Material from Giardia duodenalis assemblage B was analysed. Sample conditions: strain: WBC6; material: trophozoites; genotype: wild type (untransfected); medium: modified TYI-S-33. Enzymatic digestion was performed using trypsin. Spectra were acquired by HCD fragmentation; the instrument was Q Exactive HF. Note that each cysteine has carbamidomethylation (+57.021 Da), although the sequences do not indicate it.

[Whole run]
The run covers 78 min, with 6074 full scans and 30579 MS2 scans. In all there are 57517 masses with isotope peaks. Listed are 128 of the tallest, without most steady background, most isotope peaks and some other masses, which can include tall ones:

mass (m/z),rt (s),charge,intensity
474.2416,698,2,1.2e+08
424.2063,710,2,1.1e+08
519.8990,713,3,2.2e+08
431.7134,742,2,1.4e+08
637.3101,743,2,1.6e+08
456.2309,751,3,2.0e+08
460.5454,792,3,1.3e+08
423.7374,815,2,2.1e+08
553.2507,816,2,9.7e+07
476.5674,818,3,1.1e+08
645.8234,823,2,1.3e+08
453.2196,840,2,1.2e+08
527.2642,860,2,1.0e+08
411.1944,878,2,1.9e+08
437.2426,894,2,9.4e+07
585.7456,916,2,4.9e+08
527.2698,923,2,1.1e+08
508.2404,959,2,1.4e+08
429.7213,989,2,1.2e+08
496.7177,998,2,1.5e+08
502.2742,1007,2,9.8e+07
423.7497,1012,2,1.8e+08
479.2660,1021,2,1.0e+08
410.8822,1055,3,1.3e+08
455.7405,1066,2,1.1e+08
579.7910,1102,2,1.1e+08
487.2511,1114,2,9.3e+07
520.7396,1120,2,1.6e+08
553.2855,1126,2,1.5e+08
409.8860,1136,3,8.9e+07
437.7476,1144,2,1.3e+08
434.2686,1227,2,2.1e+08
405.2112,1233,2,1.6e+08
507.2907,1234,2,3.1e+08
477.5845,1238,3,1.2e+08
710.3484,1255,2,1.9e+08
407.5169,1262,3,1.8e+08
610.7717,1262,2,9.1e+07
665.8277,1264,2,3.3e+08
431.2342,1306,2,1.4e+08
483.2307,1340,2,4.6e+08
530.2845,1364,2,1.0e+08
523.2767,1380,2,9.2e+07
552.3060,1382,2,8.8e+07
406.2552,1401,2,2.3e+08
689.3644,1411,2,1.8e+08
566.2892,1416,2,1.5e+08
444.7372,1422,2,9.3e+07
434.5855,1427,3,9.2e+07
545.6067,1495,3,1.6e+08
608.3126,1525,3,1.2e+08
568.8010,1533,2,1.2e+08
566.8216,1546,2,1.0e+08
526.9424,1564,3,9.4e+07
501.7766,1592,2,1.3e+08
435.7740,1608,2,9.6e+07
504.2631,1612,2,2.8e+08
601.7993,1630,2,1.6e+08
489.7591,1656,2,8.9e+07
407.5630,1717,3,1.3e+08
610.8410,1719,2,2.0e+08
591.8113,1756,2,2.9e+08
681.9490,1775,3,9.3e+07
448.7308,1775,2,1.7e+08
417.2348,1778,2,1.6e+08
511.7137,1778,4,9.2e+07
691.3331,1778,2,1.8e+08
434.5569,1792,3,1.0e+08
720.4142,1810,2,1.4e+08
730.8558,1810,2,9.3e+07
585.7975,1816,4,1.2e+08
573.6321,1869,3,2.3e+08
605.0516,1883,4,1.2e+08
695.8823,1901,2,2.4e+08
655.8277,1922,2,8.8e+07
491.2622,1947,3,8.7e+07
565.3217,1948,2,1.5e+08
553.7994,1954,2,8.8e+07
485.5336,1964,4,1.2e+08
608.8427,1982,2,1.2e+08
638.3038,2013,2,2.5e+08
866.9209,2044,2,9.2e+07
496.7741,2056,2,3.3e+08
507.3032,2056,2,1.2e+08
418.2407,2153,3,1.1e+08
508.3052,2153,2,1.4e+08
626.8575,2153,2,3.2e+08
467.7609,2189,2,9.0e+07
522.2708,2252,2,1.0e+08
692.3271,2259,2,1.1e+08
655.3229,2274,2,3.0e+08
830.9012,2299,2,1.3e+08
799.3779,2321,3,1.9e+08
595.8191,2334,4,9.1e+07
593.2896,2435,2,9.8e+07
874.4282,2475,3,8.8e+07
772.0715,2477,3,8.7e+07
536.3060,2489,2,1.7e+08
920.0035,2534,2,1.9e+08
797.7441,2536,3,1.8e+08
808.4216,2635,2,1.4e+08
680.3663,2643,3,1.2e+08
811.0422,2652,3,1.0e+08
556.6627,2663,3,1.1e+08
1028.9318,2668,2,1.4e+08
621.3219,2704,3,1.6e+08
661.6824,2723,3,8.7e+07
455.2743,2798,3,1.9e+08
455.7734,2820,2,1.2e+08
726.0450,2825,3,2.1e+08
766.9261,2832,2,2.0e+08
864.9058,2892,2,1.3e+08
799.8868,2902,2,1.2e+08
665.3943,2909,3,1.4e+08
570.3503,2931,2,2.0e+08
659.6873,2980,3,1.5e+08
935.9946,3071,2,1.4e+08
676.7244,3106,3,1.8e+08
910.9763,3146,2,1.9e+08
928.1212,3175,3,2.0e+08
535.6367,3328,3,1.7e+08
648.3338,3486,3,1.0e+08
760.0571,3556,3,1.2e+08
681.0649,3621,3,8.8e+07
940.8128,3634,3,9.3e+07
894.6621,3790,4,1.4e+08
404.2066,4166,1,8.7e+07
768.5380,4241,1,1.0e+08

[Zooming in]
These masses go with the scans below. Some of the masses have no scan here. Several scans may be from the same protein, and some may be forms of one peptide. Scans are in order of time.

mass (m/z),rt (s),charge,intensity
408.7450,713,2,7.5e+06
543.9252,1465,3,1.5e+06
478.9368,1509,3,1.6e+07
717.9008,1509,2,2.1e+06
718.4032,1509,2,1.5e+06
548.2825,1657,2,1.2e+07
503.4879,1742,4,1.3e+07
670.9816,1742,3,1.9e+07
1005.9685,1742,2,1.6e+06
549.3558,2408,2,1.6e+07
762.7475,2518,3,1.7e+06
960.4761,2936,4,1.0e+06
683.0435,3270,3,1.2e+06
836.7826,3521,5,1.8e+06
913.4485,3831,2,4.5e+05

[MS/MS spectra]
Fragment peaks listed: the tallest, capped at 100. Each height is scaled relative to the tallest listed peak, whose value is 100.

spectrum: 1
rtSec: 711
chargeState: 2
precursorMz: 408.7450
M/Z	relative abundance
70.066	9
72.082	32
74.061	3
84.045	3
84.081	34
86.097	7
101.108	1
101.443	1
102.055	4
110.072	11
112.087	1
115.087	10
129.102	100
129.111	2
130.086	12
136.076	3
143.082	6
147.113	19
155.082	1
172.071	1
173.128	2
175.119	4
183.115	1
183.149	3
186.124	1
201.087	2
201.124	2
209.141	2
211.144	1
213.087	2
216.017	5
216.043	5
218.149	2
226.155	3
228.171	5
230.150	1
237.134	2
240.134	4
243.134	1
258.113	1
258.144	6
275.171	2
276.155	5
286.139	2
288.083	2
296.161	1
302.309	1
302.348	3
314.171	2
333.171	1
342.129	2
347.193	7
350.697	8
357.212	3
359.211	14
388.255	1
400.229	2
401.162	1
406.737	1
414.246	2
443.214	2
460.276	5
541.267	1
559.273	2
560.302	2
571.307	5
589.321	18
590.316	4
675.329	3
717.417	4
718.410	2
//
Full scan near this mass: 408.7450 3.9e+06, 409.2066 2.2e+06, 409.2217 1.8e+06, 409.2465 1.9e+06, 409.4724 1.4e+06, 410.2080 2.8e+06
Sequence: VKELAEK
How sure: 0.99
Alternative assignments: nothing close
Peak identities: imm. V = 72.082 | imm. E-H2O = 84.045 | imm. K-NH3 = 84.081 | imm. L/I = 86.097 | imm. K = 101.108 | imm. E = 102.055 | y(1)-H2O = 129.102 | y(1)-NH3 = 130.086 | y(1) = 147.113 | b(2)-NH3 = 211.144 | b(2) = 228.171 | y(2)-H2O = 258.144 | y(2) = 276.155 | internal-ELA-H2O = 296.161 | internal-ELA = 314.171 | y(3) = 347.193 | y(6)-NH3^2 = 350.697 | b(3) = 357.212 | y(6)^2 = 359.211 | parent-NH3^2 = 400.229 | internal-ELAE = 443.214 | y(4) = 460.276 | y(5)-H2O = 571.307 | y(5) = 589.321 | y(6) = 717.417

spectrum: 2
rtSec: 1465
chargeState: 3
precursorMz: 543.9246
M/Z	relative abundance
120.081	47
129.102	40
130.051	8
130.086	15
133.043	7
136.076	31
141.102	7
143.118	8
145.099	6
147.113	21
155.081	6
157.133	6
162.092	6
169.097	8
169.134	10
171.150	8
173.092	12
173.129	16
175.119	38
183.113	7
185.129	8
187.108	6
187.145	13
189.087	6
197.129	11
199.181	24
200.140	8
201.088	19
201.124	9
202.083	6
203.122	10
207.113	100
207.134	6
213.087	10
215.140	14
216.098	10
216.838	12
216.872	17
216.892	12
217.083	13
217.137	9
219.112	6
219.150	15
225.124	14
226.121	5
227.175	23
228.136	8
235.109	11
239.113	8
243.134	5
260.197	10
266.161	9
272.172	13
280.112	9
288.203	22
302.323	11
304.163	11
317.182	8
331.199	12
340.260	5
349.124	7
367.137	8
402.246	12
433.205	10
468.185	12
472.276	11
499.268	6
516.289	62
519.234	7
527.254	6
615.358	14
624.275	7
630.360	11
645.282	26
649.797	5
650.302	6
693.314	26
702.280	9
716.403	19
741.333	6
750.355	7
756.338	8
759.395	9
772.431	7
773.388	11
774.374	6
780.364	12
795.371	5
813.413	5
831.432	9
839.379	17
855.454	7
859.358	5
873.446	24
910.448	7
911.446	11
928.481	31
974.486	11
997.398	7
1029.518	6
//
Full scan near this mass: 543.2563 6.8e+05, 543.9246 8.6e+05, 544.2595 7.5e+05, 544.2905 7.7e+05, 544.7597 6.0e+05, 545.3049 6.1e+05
Sequence: SFNDHTPDTVNNLR
How sure: 0.99
Alternative assignments: nothing close
Peak identities: imm. F = 120.081 | y(1) = 175.119 | a(2) = 207.113 | b(2) = 235.109 | y(2) = 288.203 | internal-NDH = 367.137 | y(3) = 402.246 | internal-NDHT = 468.185 | y(4)-NH3 = 499.268 | y(4) = 516.289 | y(5) = 615.358 | b(6) = 702.280 | y(6) = 716.403 | y(7)-H2O = 813.413 | y(7) = 831.432 | y(8) = 928.481 | b(9)-H2O = 997.398

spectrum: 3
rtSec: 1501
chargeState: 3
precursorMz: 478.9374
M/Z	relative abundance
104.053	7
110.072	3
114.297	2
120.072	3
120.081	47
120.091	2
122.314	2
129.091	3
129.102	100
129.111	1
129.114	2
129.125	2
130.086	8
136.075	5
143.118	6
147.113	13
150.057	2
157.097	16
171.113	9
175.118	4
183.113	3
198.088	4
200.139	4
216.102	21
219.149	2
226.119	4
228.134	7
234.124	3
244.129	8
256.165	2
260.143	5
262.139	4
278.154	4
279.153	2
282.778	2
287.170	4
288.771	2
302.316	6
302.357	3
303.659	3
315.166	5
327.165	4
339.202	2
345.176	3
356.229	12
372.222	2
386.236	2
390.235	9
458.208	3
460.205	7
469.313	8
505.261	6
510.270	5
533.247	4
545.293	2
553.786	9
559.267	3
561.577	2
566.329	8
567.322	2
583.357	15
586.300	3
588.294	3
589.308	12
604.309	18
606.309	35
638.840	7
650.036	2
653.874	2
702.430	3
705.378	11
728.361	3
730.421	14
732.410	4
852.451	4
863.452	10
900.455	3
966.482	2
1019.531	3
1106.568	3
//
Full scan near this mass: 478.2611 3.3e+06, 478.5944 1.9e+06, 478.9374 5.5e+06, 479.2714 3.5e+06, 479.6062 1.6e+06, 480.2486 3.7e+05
Sequence: KGVAINFVTDKDK
How sure: 0.99
Alternative assignments: nothing close
Peak identities: imm. F = 120.081 | y(1)-H2O = 129.102 | y(1)-NH3 = 130.086 | y(1) = 147.113 | internal-GVA = 228.134 | y(2)-H2O = 244.129 | y(2) = 262.139 | y(5)^2 = 303.659 | internal-TDK-H2O = 327.165 | b(4)-NH3 = 339.202 | internal-TDK = 345.176 | b(4) = 356.229 | y(3)-H2O = 372.222 | y(3) = 390.235 | internal-TDKD = 460.205 | b(5) = 469.313 | y(4) = 505.261 | b(6)-NH3 = 566.329 | b(6) = 583.357 | y(5)-H2O = 588.294 | y(5) = 606.309 | a(7) = 702.430 | y(6) = 705.378 | b(7) = 730.421 | y(7) = 852.451 | y(8) = 966.482
Probable co-eluting peptide: GVVASGVMKPSAAMK [z=3] - b(2) = 157.097 | b(3) = 256.165 | y(2) = 278.154 | y(6) = 604.309 | y(7) = 732.410 | y(8) = 863.452 | y(10) = 1019.531 | y(11) = 1106.568

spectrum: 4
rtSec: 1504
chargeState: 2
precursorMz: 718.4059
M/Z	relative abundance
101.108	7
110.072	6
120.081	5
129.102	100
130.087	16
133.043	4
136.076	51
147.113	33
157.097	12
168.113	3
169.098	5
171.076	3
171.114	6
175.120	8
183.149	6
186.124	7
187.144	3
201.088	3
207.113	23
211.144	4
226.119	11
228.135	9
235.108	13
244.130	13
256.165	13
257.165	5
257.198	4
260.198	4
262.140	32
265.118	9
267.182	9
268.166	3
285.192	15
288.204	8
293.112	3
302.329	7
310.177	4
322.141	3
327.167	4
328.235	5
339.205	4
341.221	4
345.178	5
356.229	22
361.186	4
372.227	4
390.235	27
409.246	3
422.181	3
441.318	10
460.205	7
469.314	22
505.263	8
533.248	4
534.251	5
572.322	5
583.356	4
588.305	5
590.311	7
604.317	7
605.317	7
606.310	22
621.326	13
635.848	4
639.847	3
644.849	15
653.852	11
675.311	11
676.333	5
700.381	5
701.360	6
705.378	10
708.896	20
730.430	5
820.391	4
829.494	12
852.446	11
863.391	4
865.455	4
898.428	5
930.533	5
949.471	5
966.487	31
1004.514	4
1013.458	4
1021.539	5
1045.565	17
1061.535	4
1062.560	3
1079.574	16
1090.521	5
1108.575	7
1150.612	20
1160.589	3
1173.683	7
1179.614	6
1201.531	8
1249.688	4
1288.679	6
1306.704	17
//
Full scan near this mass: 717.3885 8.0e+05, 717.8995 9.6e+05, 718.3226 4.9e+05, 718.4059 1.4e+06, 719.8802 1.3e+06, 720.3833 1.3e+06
Sequence: KGVAINFVTDKDK as its M+1 isotope
How sure: 0.99
Alternative assignments: nothing close
Peak identities: a(1) = 101.108 | imm. F = 120.081 | y(1)-H2O = 129.102 | y(1)-NH3 = 130.087 | y(1) = 147.113 | internal-GV = 157.097 | b(2)-H2O = 168.113 | b(2)-NH3 = 169.098 | internal-VA = 171.114 | b(2) = 186.124 | internal-IN = 228.135 | y(2)-H2O = 244.130 | a(3) = 257.198 | y(2) = 262.140 | b(3)-H2O = 267.182 | b(3)-NH3 = 268.166 | b(3) = 285.192 | internal-TDK-H2O = 327.167 | a(4) = 328.235 | b(4)-NH3 = 339.205 | internal-GVAI = 341.221 | internal-TDK = 345.178 | b(4) = 356.229 | internal-NFV = 361.186 | y(3)-H2O = 372.227 | y(3) = 390.235 | a(5) = 441.318 | internal-TDKD = 460.205 | b(5) = 469.314 | y(4) = 505.263 | b(6) = 583.356 | y(5)-H2O = 588.305 | y(5) = 606.310 | b(12)-H2O^2 = 635.848 | b(12)^2 = 644.849 | y(12)^2 = 653.852 | y(6) = 705.378 | parent-H2O^2 = 708.896 | b(7) = 730.430 | b(8) = 829.494 | y(7) = 852.446 | b(9) = 930.533 | y(8)-NH3 = 949.471 | y(8) = 966.487 | b(10) = 1045.565 | y(9) = 1079.574 | y(10) = 1150.612 | y(11) = 1249.688 | b(12) = 1288.679 | y(12) = 1306.704

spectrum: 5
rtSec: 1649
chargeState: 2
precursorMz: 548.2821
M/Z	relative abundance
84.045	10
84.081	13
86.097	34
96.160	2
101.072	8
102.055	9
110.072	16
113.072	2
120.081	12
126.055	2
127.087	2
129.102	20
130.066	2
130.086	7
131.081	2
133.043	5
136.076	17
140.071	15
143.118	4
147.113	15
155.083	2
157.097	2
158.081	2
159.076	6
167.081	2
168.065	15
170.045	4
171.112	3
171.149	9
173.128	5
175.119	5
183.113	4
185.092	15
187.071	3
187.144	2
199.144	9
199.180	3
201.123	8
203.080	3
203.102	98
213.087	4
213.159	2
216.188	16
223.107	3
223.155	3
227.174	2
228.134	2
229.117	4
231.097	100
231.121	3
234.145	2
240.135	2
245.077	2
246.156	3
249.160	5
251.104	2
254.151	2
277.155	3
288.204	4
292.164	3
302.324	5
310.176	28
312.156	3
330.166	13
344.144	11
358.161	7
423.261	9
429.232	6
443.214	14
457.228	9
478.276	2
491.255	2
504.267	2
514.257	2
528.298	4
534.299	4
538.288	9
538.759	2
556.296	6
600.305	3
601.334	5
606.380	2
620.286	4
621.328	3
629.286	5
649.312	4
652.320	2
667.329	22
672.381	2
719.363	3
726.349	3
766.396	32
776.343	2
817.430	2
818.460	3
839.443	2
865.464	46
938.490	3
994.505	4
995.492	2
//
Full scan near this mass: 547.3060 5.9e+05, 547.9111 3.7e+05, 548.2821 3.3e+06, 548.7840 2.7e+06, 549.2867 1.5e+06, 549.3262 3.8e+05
Sequence: TEVVEDIYK
How sure: 0.99
Alternative assignments: nothing close
Peak identities: imm. E-H2O = 84.045 | imm. K-NH3 = 84.081 | imm. L/I = 86.097 | imm. E = 102.055 | y(1)-H2O = 129.102 | y(1)-NH3 = 130.086 | imm. Y = 136.076 | y(1) = 147.113 | internal-VV-CO = 171.149 | internal-VV = 199.144 | internal-EV-CO = 201.123 | a(2) = 203.102 | b(2)-H2O = 213.087 | internal-EV = 229.117 | b(2) = 231.097 | internal-ED = 245.077 | internal-IY-CO = 249.160 | internal-IY = 277.155 | y(2)-H2O = 292.164 | y(2) = 310.176 | b(3)-H2O = 312.156 | b(3) = 330.166 | internal-VED = 344.144 | internal-EDI = 358.161 | y(3) = 423.261 | b(4) = 429.232 | internal-VVED = 443.214 | internal-EVVE = 457.228 | y(4) = 538.288 | y(5)-H2O = 649.312 | y(5) = 667.329 | y(6) = 766.396 | y(7) = 865.464 | y(8) = 994.505

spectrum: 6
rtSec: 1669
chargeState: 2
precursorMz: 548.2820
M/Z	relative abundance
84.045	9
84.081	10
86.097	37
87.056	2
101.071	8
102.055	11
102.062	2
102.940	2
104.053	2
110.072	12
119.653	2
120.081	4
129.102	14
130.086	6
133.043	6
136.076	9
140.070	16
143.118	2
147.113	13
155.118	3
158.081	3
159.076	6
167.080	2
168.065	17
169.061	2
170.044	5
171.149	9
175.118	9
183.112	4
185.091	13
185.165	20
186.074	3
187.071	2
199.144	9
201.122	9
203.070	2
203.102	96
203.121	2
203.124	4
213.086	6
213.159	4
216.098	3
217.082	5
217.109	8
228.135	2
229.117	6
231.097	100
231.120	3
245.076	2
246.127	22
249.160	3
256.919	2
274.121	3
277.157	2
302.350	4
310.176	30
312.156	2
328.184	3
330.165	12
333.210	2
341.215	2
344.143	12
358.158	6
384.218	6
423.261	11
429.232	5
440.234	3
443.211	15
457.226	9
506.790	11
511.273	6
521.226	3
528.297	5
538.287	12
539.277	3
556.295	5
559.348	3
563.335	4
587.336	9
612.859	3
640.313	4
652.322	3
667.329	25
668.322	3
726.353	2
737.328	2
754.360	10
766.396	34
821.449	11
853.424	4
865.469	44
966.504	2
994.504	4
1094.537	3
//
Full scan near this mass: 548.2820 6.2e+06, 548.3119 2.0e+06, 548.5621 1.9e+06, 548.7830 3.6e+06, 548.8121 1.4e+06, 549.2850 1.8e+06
Same precursor as scan 5 and at about the same time. Recurring here: that scan's y(1), y(2), y(3), y(4), y(5), y(6), y(7) and y(8).
Sequence: TEVVEDIYK
How sure: 0.99
Alternative assignments: nothing close
Peak identities: imm. E-H2O = 84.045 | imm. K-NH3 = 84.081 | imm. L/I = 86.097 | imm. E = 102.055 | y(1)-H2O = 129.102 | y(1)-NH3 = 130.086 | imm. Y = 136.076 | y(1) = 147.113 | internal-VV-CO = 171.149 | internal-VV = 199.144 | internal-EV-CO = 201.122 | a(2) = 203.102 | b(2)-H2O = 213.086 | internal-ED-CO = 217.082 | internal-EV = 229.117 | b(2) = 231.097 | internal-ED = 245.076 | internal-IY-CO = 249.160 | internal-IY = 277.157 | y(2) = 310.176 | b(3)-H2O = 312.156 | internal-EVV = 328.184 | b(3) = 330.165 | internal-VED = 344.143 | internal-EDI = 358.158 | y(3) = 423.261 | b(4) = 429.232 | internal-VVED = 443.211 | internal-EVVE = 457.226 | internal-EDIY = 521.226 | y(4) = 538.287 | parent-H2O^2 = 539.277 | y(5) = 667.329 | y(6) = 766.396 | y(7) = 865.469 | y(8) = 994.504

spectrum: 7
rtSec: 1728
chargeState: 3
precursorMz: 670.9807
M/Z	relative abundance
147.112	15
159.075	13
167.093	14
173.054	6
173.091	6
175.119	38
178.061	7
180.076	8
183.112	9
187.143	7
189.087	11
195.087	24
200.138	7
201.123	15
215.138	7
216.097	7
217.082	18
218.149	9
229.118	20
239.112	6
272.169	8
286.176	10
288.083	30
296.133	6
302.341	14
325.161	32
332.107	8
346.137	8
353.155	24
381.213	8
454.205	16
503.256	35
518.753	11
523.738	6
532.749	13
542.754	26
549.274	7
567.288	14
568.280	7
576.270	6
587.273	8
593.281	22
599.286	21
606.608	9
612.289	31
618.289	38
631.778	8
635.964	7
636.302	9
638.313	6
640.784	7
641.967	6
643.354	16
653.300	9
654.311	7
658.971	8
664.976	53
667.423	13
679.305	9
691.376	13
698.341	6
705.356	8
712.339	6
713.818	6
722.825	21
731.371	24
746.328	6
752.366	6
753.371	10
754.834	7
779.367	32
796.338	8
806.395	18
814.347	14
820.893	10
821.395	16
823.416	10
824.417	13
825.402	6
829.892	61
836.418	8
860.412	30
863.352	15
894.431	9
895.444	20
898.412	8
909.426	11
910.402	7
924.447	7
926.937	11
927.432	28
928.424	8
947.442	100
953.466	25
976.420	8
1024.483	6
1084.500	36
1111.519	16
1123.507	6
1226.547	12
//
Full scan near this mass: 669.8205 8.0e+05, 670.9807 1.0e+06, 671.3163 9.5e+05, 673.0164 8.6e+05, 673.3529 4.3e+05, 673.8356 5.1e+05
Sequence: SAGHTISCIHSELDQAER
How sure: 0.50
Alternative assignments: SAGHTLSCIHSELDQAER (prob. 0.50)
Peak identities (best match): b(2) = 159.075 | internal-GH-CO = 167.093 | y(1) = 175.119 | internal-IS-H2O = 183.112 | internal-TI-CO = 187.143 | internal-SE-CO = 189.087 | internal-GH = 195.087 | internal-IS = 201.123 | internal-TI = 215.138 | b(3) = 216.097 | internal-SE = 217.082 | internal-LD = 229.118 | internal-HT = 239.112 | internal-GHT = 296.133 | a(4) = 325.161 | b(4) = 353.155 | b(5) = 454.205 | y(4) = 503.256 | b(10)-H2O^2 = 523.738 | b(10)^2 = 532.749 | y(9)^2 = 542.754 | b(6)-H2O = 549.274 | b(6) = 567.288 | b(11)^2 = 576.270 | y(10)^2 = 599.286 | y(5) = 618.289 | b(12)-H2O^2 = 631.778 | b(7)-H2O = 636.302 | b(12)^2 = 640.784 | y(17)^3 = 641.967 | b(7) = 654.311 | parent-H2O^3 = 664.976 | y(11)^2 = 679.305 | y(12)-H2O^2 = 713.818 | y(12)^2 = 722.825 | y(6) = 731.371 | b(14)^2 = 754.834 | y(13)^2 = 779.367 | b(8)-H2O = 796.338 | b(8) = 814.347 | y(14)-H2O^2 = 820.893 | y(14)-H2O^2+i = 821.395 | y(14)^2 = 829.892 | y(7) = 860.412 | y(15)^2 = 898.412 | b(9)-H2O = 909.426 | b(17)-NH3^2 = 910.402 | y(16)^2 = 926.937 | b(9) = 927.432 | y(8) = 947.442 | y(9) = 1084.500

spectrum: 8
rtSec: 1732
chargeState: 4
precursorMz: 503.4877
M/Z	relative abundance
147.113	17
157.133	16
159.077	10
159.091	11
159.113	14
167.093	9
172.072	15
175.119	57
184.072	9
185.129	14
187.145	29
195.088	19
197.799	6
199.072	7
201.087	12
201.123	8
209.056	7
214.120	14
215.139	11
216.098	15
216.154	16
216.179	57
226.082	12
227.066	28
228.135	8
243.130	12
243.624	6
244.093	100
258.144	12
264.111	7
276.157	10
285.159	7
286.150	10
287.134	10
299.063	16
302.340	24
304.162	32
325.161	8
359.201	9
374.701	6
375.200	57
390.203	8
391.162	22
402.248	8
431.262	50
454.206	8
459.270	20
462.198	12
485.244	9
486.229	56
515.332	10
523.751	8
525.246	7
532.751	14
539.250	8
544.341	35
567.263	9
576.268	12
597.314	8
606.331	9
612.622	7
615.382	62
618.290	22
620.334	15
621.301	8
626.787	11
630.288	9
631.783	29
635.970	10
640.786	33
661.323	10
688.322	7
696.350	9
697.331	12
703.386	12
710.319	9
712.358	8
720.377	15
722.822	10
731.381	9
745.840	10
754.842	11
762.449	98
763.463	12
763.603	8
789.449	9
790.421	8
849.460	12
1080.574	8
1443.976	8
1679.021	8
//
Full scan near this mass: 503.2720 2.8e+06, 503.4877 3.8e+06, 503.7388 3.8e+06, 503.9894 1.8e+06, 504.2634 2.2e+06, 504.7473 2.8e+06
Sequence: SAGHTISCIHSELDQAER
How sure: 0.50
Alternative assignments: SAGHTLSCIHSELDQAER (prob. 0.50)
Peak identities (best match): b(2) = 159.077 | y(1) = 175.119 | b(3) = 216.098 | y(4)-H2O^2 = 243.130 | y(2)-H2O = 286.150 | y(2)-NH3 = 287.134 | y(2) = 304.162 | y(3) = 375.200 | b(5) = 454.206 | y(4)-H2O = 485.244 | y(4)-NH3 = 486.229 | b(10)-H2O^2 = 523.751 | b(10)^2 = 532.751 | b(11)-H2O^2 = 567.263 | b(11)^2 = 576.268 | y(5) = 618.290 | b(12)-H2O^2 = 631.783 | b(12)^2 = 640.786 | b(13)-H2O^2 = 688.322 | b(13)^2 = 697.331 | y(12)^2 = 722.822 | b(14)-H2O^2 = 745.840 | b(14)^2 = 754.842
Probable co-eluting peptide: DQFAIGQVK [z=2] - y(1) = 147.113 | b(2) = 244.093 | b(3) = 391.162 | y(4) = 431.262 | b(4) = 462.198 | y(6) = 615.382 | y(7) = 762.449

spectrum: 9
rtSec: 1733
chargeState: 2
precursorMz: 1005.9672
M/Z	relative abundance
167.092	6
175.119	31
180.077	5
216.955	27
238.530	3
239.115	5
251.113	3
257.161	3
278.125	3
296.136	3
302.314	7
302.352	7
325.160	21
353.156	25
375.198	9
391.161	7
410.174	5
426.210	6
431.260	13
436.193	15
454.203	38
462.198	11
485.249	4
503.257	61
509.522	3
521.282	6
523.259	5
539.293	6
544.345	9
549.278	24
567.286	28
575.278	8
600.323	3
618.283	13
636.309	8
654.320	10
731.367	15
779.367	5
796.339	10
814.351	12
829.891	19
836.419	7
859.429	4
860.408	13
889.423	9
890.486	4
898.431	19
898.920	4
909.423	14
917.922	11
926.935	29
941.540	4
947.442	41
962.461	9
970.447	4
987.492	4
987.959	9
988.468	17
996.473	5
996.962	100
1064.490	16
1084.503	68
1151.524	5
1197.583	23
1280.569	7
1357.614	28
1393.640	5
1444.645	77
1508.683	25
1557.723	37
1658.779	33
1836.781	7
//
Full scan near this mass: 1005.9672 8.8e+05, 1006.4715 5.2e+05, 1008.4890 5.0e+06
Sequence: SAGHTISCIHSELDQAER
How sure: 0.50
Alternative assignments: SAGHTLSCIHSELDQAER (prob. 0.50)
Peak identities (best match): y(1) = 175.119 | internal-HT = 239.115 | internal-GHT-H2O = 278.125 | internal-GHT = 296.136 | a(4) = 325.160 | b(4) = 353.156 | y(3) = 375.198 | a(5) = 426.210 | b(5)-H2O = 436.193 | b(5) = 454.203 | internal-TISC = 462.198 | y(4)-H2O = 485.249 | y(4) = 503.257 | a(6) = 539.293 | b(6)-H2O = 549.278 | b(6) = 567.286 | y(5) = 618.283 | b(7)-H2O = 636.309 | b(7) = 654.320 | y(6) = 731.367 | y(13)^2 = 779.367 | b(8)-H2O = 796.339 | b(8) = 814.351 | y(14)^2 = 829.891 | y(7) = 860.408 | y(15)-H2O^2 = 889.423 | y(15)^2 = 898.431 | b(9)-H2O = 909.423 | y(16)-H2O^2 = 917.922 | y(16)^2 = 926.935 | y(8) = 947.442 | y(17)^2 = 962.461 | parent-H2O^2 = 996.962 | b(10) = 1064.490 | y(9) = 1084.503 | b(11) = 1151.524 | y(10) = 1197.583 | b(12) = 1280.569 | y(11) = 1357.614 | b(13) = 1393.640 | y(12) = 1444.645 | b(14) = 1508.683 | y(13) = 1557.723 | y(14) = 1658.779

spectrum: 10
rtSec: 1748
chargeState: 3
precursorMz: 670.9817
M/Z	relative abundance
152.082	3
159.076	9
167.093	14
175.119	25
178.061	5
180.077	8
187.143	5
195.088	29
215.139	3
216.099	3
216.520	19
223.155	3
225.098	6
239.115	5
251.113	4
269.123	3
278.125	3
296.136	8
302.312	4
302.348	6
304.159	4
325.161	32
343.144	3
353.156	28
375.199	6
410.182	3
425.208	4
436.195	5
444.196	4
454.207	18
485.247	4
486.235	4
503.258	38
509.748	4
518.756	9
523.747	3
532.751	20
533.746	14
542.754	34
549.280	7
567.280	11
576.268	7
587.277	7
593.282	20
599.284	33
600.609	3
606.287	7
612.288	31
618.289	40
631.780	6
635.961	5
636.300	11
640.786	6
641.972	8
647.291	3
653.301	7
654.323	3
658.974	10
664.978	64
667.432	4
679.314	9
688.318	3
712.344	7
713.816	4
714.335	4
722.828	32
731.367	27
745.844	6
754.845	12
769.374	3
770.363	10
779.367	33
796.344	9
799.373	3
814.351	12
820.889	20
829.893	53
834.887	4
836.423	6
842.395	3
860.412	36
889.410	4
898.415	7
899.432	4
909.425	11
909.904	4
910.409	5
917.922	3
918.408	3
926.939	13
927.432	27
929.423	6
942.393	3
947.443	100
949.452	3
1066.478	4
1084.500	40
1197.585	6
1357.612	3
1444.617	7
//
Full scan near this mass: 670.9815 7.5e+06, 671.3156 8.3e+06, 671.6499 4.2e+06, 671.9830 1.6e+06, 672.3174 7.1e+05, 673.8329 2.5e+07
Sequence: SAGHTISCIHSELDQAER
How sure: 0.50
Alternative assignments: SAGHTLSCIHSELDQAER (prob. 0.50)
Peak identities (best match): b(2) = 159.076 | internal-GH-CO = 167.093 | y(1) = 175.119 | internal-TI-CO = 187.143 | internal-GH = 195.088 | internal-TI = 215.139 | b(3) = 216.099 | internal-HS = 225.098 | internal-HT = 239.115 | internal-GHT-H2O = 278.125 | internal-GHT = 296.136 | y(2) = 304.159 | a(4) = 325.161 | b(4) = 353.156 | y(3) = 375.199 | b(5)-H2O = 436.195 | b(5) = 454.207 | y(4)-H2O = 485.247 | y(4)-NH3 = 486.235 | y(4) = 503.258 | b(10)-H2O^2 = 523.747 | b(10)^2 = 532.751 | y(9)-H2O^2 = 533.746 | y(9)^2 = 542.754 | b(6)-H2O = 549.280 | b(11)^2 = 576.268 | y(15)^3 = 599.284 | y(5) = 618.289 | b(12)-H2O^2 = 631.780 | b(12)^2 = 640.786 | y(17)^3 = 641.972 | b(7) = 654.323 | parent-H2O^3 = 664.978 | y(11)^2 = 679.314 | b(13)-H2O^2 = 688.318 | y(12)-H2O^2 = 713.816 | y(6)-NH3 = 714.335 | y(12)^2 = 722.828 | y(6) = 731.367 | b(14)-H2O^2 = 745.844 | b(14)^2 = 754.845 | y(13)-H2O^2 = 770.363 | y(13)^2 = 779.367 | b(8)-H2O = 796.344 | b(8) = 814.351 | y(14)-H2O^2 = 820.889 | y(14)^2 = 829.893 | y(7)-H2O = 842.395 | y(7) = 860.412 | y(15)-H2O^2 = 889.410 | y(15)^2 = 898.415 | b(9)-H2O = 909.425 | b(17)-H2O^2 = 909.904 | b(17)-NH3^2 = 910.409 | y(16)-H2O^2 = 917.922 | y(16)-NH3^2 = 918.408 | y(16)^2 = 926.939 | b(9) = 927.432 | y(8)-H2O = 929.423 | y(8) = 947.443 | y(9)-H2O = 1066.478 | y(9) = 1084.500 | y(10) = 1197.585 | y(11) = 1357.612

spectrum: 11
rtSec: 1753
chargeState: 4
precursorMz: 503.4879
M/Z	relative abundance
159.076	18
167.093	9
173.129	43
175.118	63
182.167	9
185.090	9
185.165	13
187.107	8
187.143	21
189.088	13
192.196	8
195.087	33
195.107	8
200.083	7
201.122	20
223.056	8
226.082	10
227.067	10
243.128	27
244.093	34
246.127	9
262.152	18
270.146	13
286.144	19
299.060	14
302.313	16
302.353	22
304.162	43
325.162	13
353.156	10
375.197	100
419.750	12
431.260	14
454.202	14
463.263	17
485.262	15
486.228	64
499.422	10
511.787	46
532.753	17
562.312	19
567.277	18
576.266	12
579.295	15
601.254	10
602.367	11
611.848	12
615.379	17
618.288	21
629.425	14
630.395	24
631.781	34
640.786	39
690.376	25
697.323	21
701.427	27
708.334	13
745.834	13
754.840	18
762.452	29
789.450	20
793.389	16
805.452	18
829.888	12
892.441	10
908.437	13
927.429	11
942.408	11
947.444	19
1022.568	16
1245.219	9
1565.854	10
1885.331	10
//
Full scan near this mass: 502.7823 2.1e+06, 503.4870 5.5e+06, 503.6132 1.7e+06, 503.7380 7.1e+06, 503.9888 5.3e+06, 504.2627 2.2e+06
Sequence: SAGHTISCIHSELDQAER
How sure: 0.50
Alternative assignments: SAGHTLSCIHSELDQAER (prob. 0.50)
Peak identities (best match): b(2) = 159.076 | y(1) = 175.118 | y(4)-H2O^2 = 243.128 | y(2) = 304.162 | a(4) = 325.162 | b(4) = 353.156 | y(3) = 375.197 | b(5) = 454.202 | y(4)-NH3 = 486.228 | b(10)^2 = 532.753 | b(11)^2 = 576.266 | y(5)-NH3 = 601.254 | y(5) = 618.288 | b(12)-H2O^2 = 631.781 | b(12)^2 = 640.786 | b(13)^2 = 697.323 | b(14)-H2O^2 = 745.834 | b(14)^2 = 754.840 | y(14)^2 = 829.888 | b(9) = 927.429 | y(8) = 947.444

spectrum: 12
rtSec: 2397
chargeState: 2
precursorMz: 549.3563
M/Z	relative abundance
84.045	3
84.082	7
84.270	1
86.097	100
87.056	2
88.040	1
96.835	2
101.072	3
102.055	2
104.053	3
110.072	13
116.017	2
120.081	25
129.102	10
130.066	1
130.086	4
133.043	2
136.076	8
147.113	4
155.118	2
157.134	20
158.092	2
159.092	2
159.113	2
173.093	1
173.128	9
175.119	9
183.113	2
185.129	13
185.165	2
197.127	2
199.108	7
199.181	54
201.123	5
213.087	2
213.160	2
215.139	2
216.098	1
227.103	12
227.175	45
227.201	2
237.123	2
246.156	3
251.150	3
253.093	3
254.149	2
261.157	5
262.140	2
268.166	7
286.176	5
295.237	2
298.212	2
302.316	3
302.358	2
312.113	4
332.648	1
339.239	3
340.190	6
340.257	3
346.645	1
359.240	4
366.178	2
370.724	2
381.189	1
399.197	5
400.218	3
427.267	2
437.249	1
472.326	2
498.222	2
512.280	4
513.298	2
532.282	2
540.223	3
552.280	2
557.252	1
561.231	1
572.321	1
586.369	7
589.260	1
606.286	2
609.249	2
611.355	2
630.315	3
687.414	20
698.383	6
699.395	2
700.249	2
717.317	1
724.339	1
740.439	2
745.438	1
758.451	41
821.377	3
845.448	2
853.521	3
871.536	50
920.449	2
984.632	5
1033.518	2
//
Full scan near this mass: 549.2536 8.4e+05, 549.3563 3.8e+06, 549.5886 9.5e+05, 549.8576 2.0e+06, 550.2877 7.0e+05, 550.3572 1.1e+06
Sequence: ILIATNIIAR
How sure: 0.99
Alternative assignments: nothing close
Peak identities: imm. L/I = 86.097 | imm. N = 87.056 | internal-IA-CO = 157.134 | y(1)-NH3 = 158.092 | internal-AT = 173.093 | y(1) = 175.119 | internal-IA = 185.129 | a(2) = 199.181 | internal-TN = 216.098 | b(2) = 227.175 | y(2) = 246.156 | internal-IAT-H2O = 268.166 | internal-IAT = 286.176 | internal-LIA = 298.212 | b(3) = 340.257 | y(3) = 359.240 | y(7)-H2O^2 = 370.724 | internal-IATN = 400.218 | y(8)-H2O^2 = 427.267 | y(4) = 472.326 | y(5) = 586.369 | y(6) = 687.414 | y(7)-H2O = 740.439 | y(7) = 758.451 | y(8)-H2O = 853.521 | y(8) = 871.536

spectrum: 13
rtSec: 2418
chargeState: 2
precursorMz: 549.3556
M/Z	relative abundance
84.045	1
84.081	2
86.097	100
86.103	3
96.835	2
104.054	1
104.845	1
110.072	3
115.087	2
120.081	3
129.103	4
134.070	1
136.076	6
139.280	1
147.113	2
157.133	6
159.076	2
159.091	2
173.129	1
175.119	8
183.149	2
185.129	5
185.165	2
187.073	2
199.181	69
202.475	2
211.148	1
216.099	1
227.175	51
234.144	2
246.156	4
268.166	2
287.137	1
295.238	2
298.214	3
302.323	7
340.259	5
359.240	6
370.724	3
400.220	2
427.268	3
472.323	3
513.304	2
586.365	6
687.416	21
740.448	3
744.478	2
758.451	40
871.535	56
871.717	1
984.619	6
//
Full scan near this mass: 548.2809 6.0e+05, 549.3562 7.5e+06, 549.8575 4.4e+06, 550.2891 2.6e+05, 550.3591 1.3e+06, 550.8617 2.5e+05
The same precursor as scan 12 and at about the same time. Recurring here: scan 12's y(1), y(2), y(3), y(4), y(5), y(6), y(7) and y(8).
Sequence: ILIATNIIAR
How sure: 0.99
Alternative assignments: nothing close
Peak identities: imm. L/I = 86.097 | internal-IA-CO = 157.133 | y(1) = 175.119 | internal-IA = 185.129 | a(2) = 199.181 | internal-TN = 216.099 | b(2) = 227.175 | y(2) = 246.156 | internal-ATN = 287.137 | internal-LIA = 298.214 | b(3) = 340.259 | y(3) = 359.240 | y(7)-H2O^2 = 370.724 | internal-IATN = 400.220 | y(8)-H2O^2 = 427.268 | y(4) = 472.323 | y(5) = 586.365 | y(6) = 687.416 | y(7) = 758.451 | y(8) = 871.535 | y(9) = 984.619

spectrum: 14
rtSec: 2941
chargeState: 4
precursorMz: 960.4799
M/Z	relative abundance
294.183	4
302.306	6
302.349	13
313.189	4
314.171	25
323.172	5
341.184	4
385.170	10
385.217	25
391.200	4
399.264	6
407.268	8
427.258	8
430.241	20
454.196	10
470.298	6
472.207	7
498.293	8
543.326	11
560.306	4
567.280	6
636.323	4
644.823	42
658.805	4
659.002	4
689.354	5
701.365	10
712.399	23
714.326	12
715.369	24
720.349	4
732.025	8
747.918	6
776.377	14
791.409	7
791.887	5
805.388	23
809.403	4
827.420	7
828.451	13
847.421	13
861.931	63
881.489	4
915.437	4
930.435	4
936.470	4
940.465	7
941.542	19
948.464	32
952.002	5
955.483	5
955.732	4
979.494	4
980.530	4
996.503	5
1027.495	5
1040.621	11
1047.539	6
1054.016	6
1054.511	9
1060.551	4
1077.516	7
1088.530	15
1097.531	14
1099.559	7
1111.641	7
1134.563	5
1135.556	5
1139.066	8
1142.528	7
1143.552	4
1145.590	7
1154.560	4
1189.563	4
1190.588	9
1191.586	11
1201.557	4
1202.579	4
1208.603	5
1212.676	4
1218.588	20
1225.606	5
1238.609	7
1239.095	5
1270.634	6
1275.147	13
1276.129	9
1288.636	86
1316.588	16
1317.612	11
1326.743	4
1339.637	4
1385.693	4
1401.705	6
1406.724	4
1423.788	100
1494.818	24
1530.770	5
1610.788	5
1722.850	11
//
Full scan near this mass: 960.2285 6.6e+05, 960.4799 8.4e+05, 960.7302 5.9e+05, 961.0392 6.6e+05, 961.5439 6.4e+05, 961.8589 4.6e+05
Sequence: KLADEIEHYGCPPVLPTADSLELPGSVTASENAIDK as its M+2 isotope
How sure: 0.99
Alternative assignments: nothing close
Peak identities: internal-PPV = 294.183 | internal-PGSV = 341.184 | internal-PTAD = 385.170 | internal-PPVL = 407.268 | internal-PTADS = 472.207 | y(5) = 560.306 | y(13)^2 = 644.823 | b(11)^2 = 658.805 | y(6) = 689.354 | y(14)^2 = 701.365 | b(20)^3 = 732.025 | y(7) = 776.377 | b(14)^2 = 805.388 | y(8) = 847.421 | b(15)^2 = 861.931 | b(8) = 936.470 | y(9) = 948.464 | parent-H2O^4 = 955.483 | parent-NH3^4 = 955.732 | b(18)^2 = 996.503 | y(10) = 1047.539 | b(19)^2 = 1054.016 | b(19)^2+i = 1054.511 | b(20)-H2O^2 = 1088.530 | b(20)^2 = 1097.531 | b(9) = 1099.559 | y(11) = 1134.563 | y(11)+i = 1135.556 | y(12) = 1191.586 | b(22)^2 = 1218.588 | y(13)-H2O = 1270.634 | b(23)^2 = 1275.147 | y(13) = 1288.636 | b(11) = 1316.588 | y(14) = 1401.705 | y(15) = 1530.770 | b(15) = 1722.850

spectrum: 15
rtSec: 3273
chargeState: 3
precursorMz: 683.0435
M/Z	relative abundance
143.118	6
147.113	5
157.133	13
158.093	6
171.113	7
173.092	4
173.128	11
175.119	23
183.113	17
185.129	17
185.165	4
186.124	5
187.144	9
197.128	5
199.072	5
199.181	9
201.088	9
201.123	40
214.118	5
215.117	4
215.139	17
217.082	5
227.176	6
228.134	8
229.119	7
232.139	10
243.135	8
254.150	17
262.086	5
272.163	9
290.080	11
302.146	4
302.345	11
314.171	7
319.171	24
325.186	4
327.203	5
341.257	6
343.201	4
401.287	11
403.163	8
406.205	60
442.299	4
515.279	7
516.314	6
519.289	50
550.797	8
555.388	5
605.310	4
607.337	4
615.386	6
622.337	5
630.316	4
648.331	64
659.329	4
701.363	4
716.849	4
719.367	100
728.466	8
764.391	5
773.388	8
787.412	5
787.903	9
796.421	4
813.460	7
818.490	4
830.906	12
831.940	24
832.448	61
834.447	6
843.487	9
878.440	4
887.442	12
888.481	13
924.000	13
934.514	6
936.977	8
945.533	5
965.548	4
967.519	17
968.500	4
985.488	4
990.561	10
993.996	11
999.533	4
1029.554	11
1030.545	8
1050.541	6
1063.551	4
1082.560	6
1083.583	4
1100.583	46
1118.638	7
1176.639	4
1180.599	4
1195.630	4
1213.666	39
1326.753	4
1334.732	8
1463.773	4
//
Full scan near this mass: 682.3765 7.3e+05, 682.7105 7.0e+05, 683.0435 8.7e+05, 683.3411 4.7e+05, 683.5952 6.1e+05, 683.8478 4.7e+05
Sequence: LSALAQESEKFDLVDLLR
How sure: 0.99
Alternative assignments: nothing close
Peak identities: y(1)-NH3 = 158.093 | a(2) = 173.128 | y(1) = 175.119 | b(2)-H2O = 183.113 | b(2) = 201.123 | b(3)-H2O = 254.150 | b(3) = 272.163 | y(3) = 401.287 | y(4) = 516.314 | y(5) = 615.386 | y(6) = 728.466 | y(13)-H2O^2 = 787.412 | y(13)-NH3^2 = 787.903 | y(13)^2 = 796.421 | y(14)^2 = 831.940 | y(7) = 843.487 | y(15)^2 = 888.481 | y(16)^2 = 924.000 | y(17)^2 = 967.519 | y(8) = 990.561 | y(11) = 1334.732 | y(12) = 1463.773

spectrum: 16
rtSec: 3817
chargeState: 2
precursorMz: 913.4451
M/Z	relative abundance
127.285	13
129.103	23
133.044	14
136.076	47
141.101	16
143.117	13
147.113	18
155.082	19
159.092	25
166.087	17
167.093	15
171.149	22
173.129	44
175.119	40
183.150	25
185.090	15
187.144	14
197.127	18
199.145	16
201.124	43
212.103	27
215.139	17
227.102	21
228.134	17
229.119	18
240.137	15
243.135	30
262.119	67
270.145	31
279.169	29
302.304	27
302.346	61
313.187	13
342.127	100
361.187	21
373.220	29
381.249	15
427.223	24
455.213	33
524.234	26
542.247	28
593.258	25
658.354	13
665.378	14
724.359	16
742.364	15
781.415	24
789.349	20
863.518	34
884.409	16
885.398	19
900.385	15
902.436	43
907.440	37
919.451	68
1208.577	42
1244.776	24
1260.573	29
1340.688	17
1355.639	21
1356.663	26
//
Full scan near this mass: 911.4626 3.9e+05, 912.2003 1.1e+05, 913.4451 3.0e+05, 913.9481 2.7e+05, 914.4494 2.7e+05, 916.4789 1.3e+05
Sequence: FNVTTENLPEDLSSLF
How sure: 0.90
Alternative assignments: nothing close
Peak identities: y(1) = 166.087 | b(2) = 262.119 | y(2) = 279.169 | internal-PED = 342.127 | b(3) = 361.187 | internal-LPED = 455.213 | internal-PEDLS = 542.247 | b(7)-NH3 = 789.349 | y(8) = 907.440 | b(8) = 919.451 | b(11) = 1260.573 | b(12)-H2O = 1355.639

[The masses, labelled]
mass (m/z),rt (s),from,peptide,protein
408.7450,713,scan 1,VKELAEK,RNA helicase (A0A132NQ69)
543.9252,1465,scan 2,SFNDHTPDTVNNLR,-
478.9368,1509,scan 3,KGVAINFVTDKDK,RNA helicase (A0A132NQ69)
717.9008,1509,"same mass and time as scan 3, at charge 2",KGVAINFVTDKDK,RNA helicase (A0A132NQ69)
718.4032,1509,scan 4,KGVAINFVTDKDK as its M+1 isotope,RNA helicase (A0A132NQ69)
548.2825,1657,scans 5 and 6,TEVVEDIYK,RNA helicase (A0A132NQ69)
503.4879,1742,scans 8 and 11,SAGHTISCIHSELDQAER (I or L uncertain),RNA helicase (A0A132NQ69)
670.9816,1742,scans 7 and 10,SAGHTISCIHSELDQAER (I or L uncertain),RNA helicase (A0A132NQ69)
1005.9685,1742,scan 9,SAGHTISCIHSELDQAER (I or L uncertain),RNA helicase (A0A132NQ69)
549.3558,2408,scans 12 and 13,ILIATNIIAR,RNA helicase (A0A132NQ69)
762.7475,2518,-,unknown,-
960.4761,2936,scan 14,KLADEIEHYGCPPVLPTADSLELPGSVTASENAIDK as its M+2 isotope,-
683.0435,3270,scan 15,LSALAQESEKFDLVDLLR,-
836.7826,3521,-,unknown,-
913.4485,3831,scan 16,FNVTTENLPEDLSSLF,RNA helicase (A0A132NQ69)

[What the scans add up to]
- Scans 1, 3, 4, 5, 6, 7, 8, 9, 10, 11, 12, 13 and 16: 6 peptides of RNA helicase (QR46_3743, A0A132NQ69). These scans cover residues 245-253, 270-276, 279-296, 310-319, 354-366 and 376-391 of its 391 residues.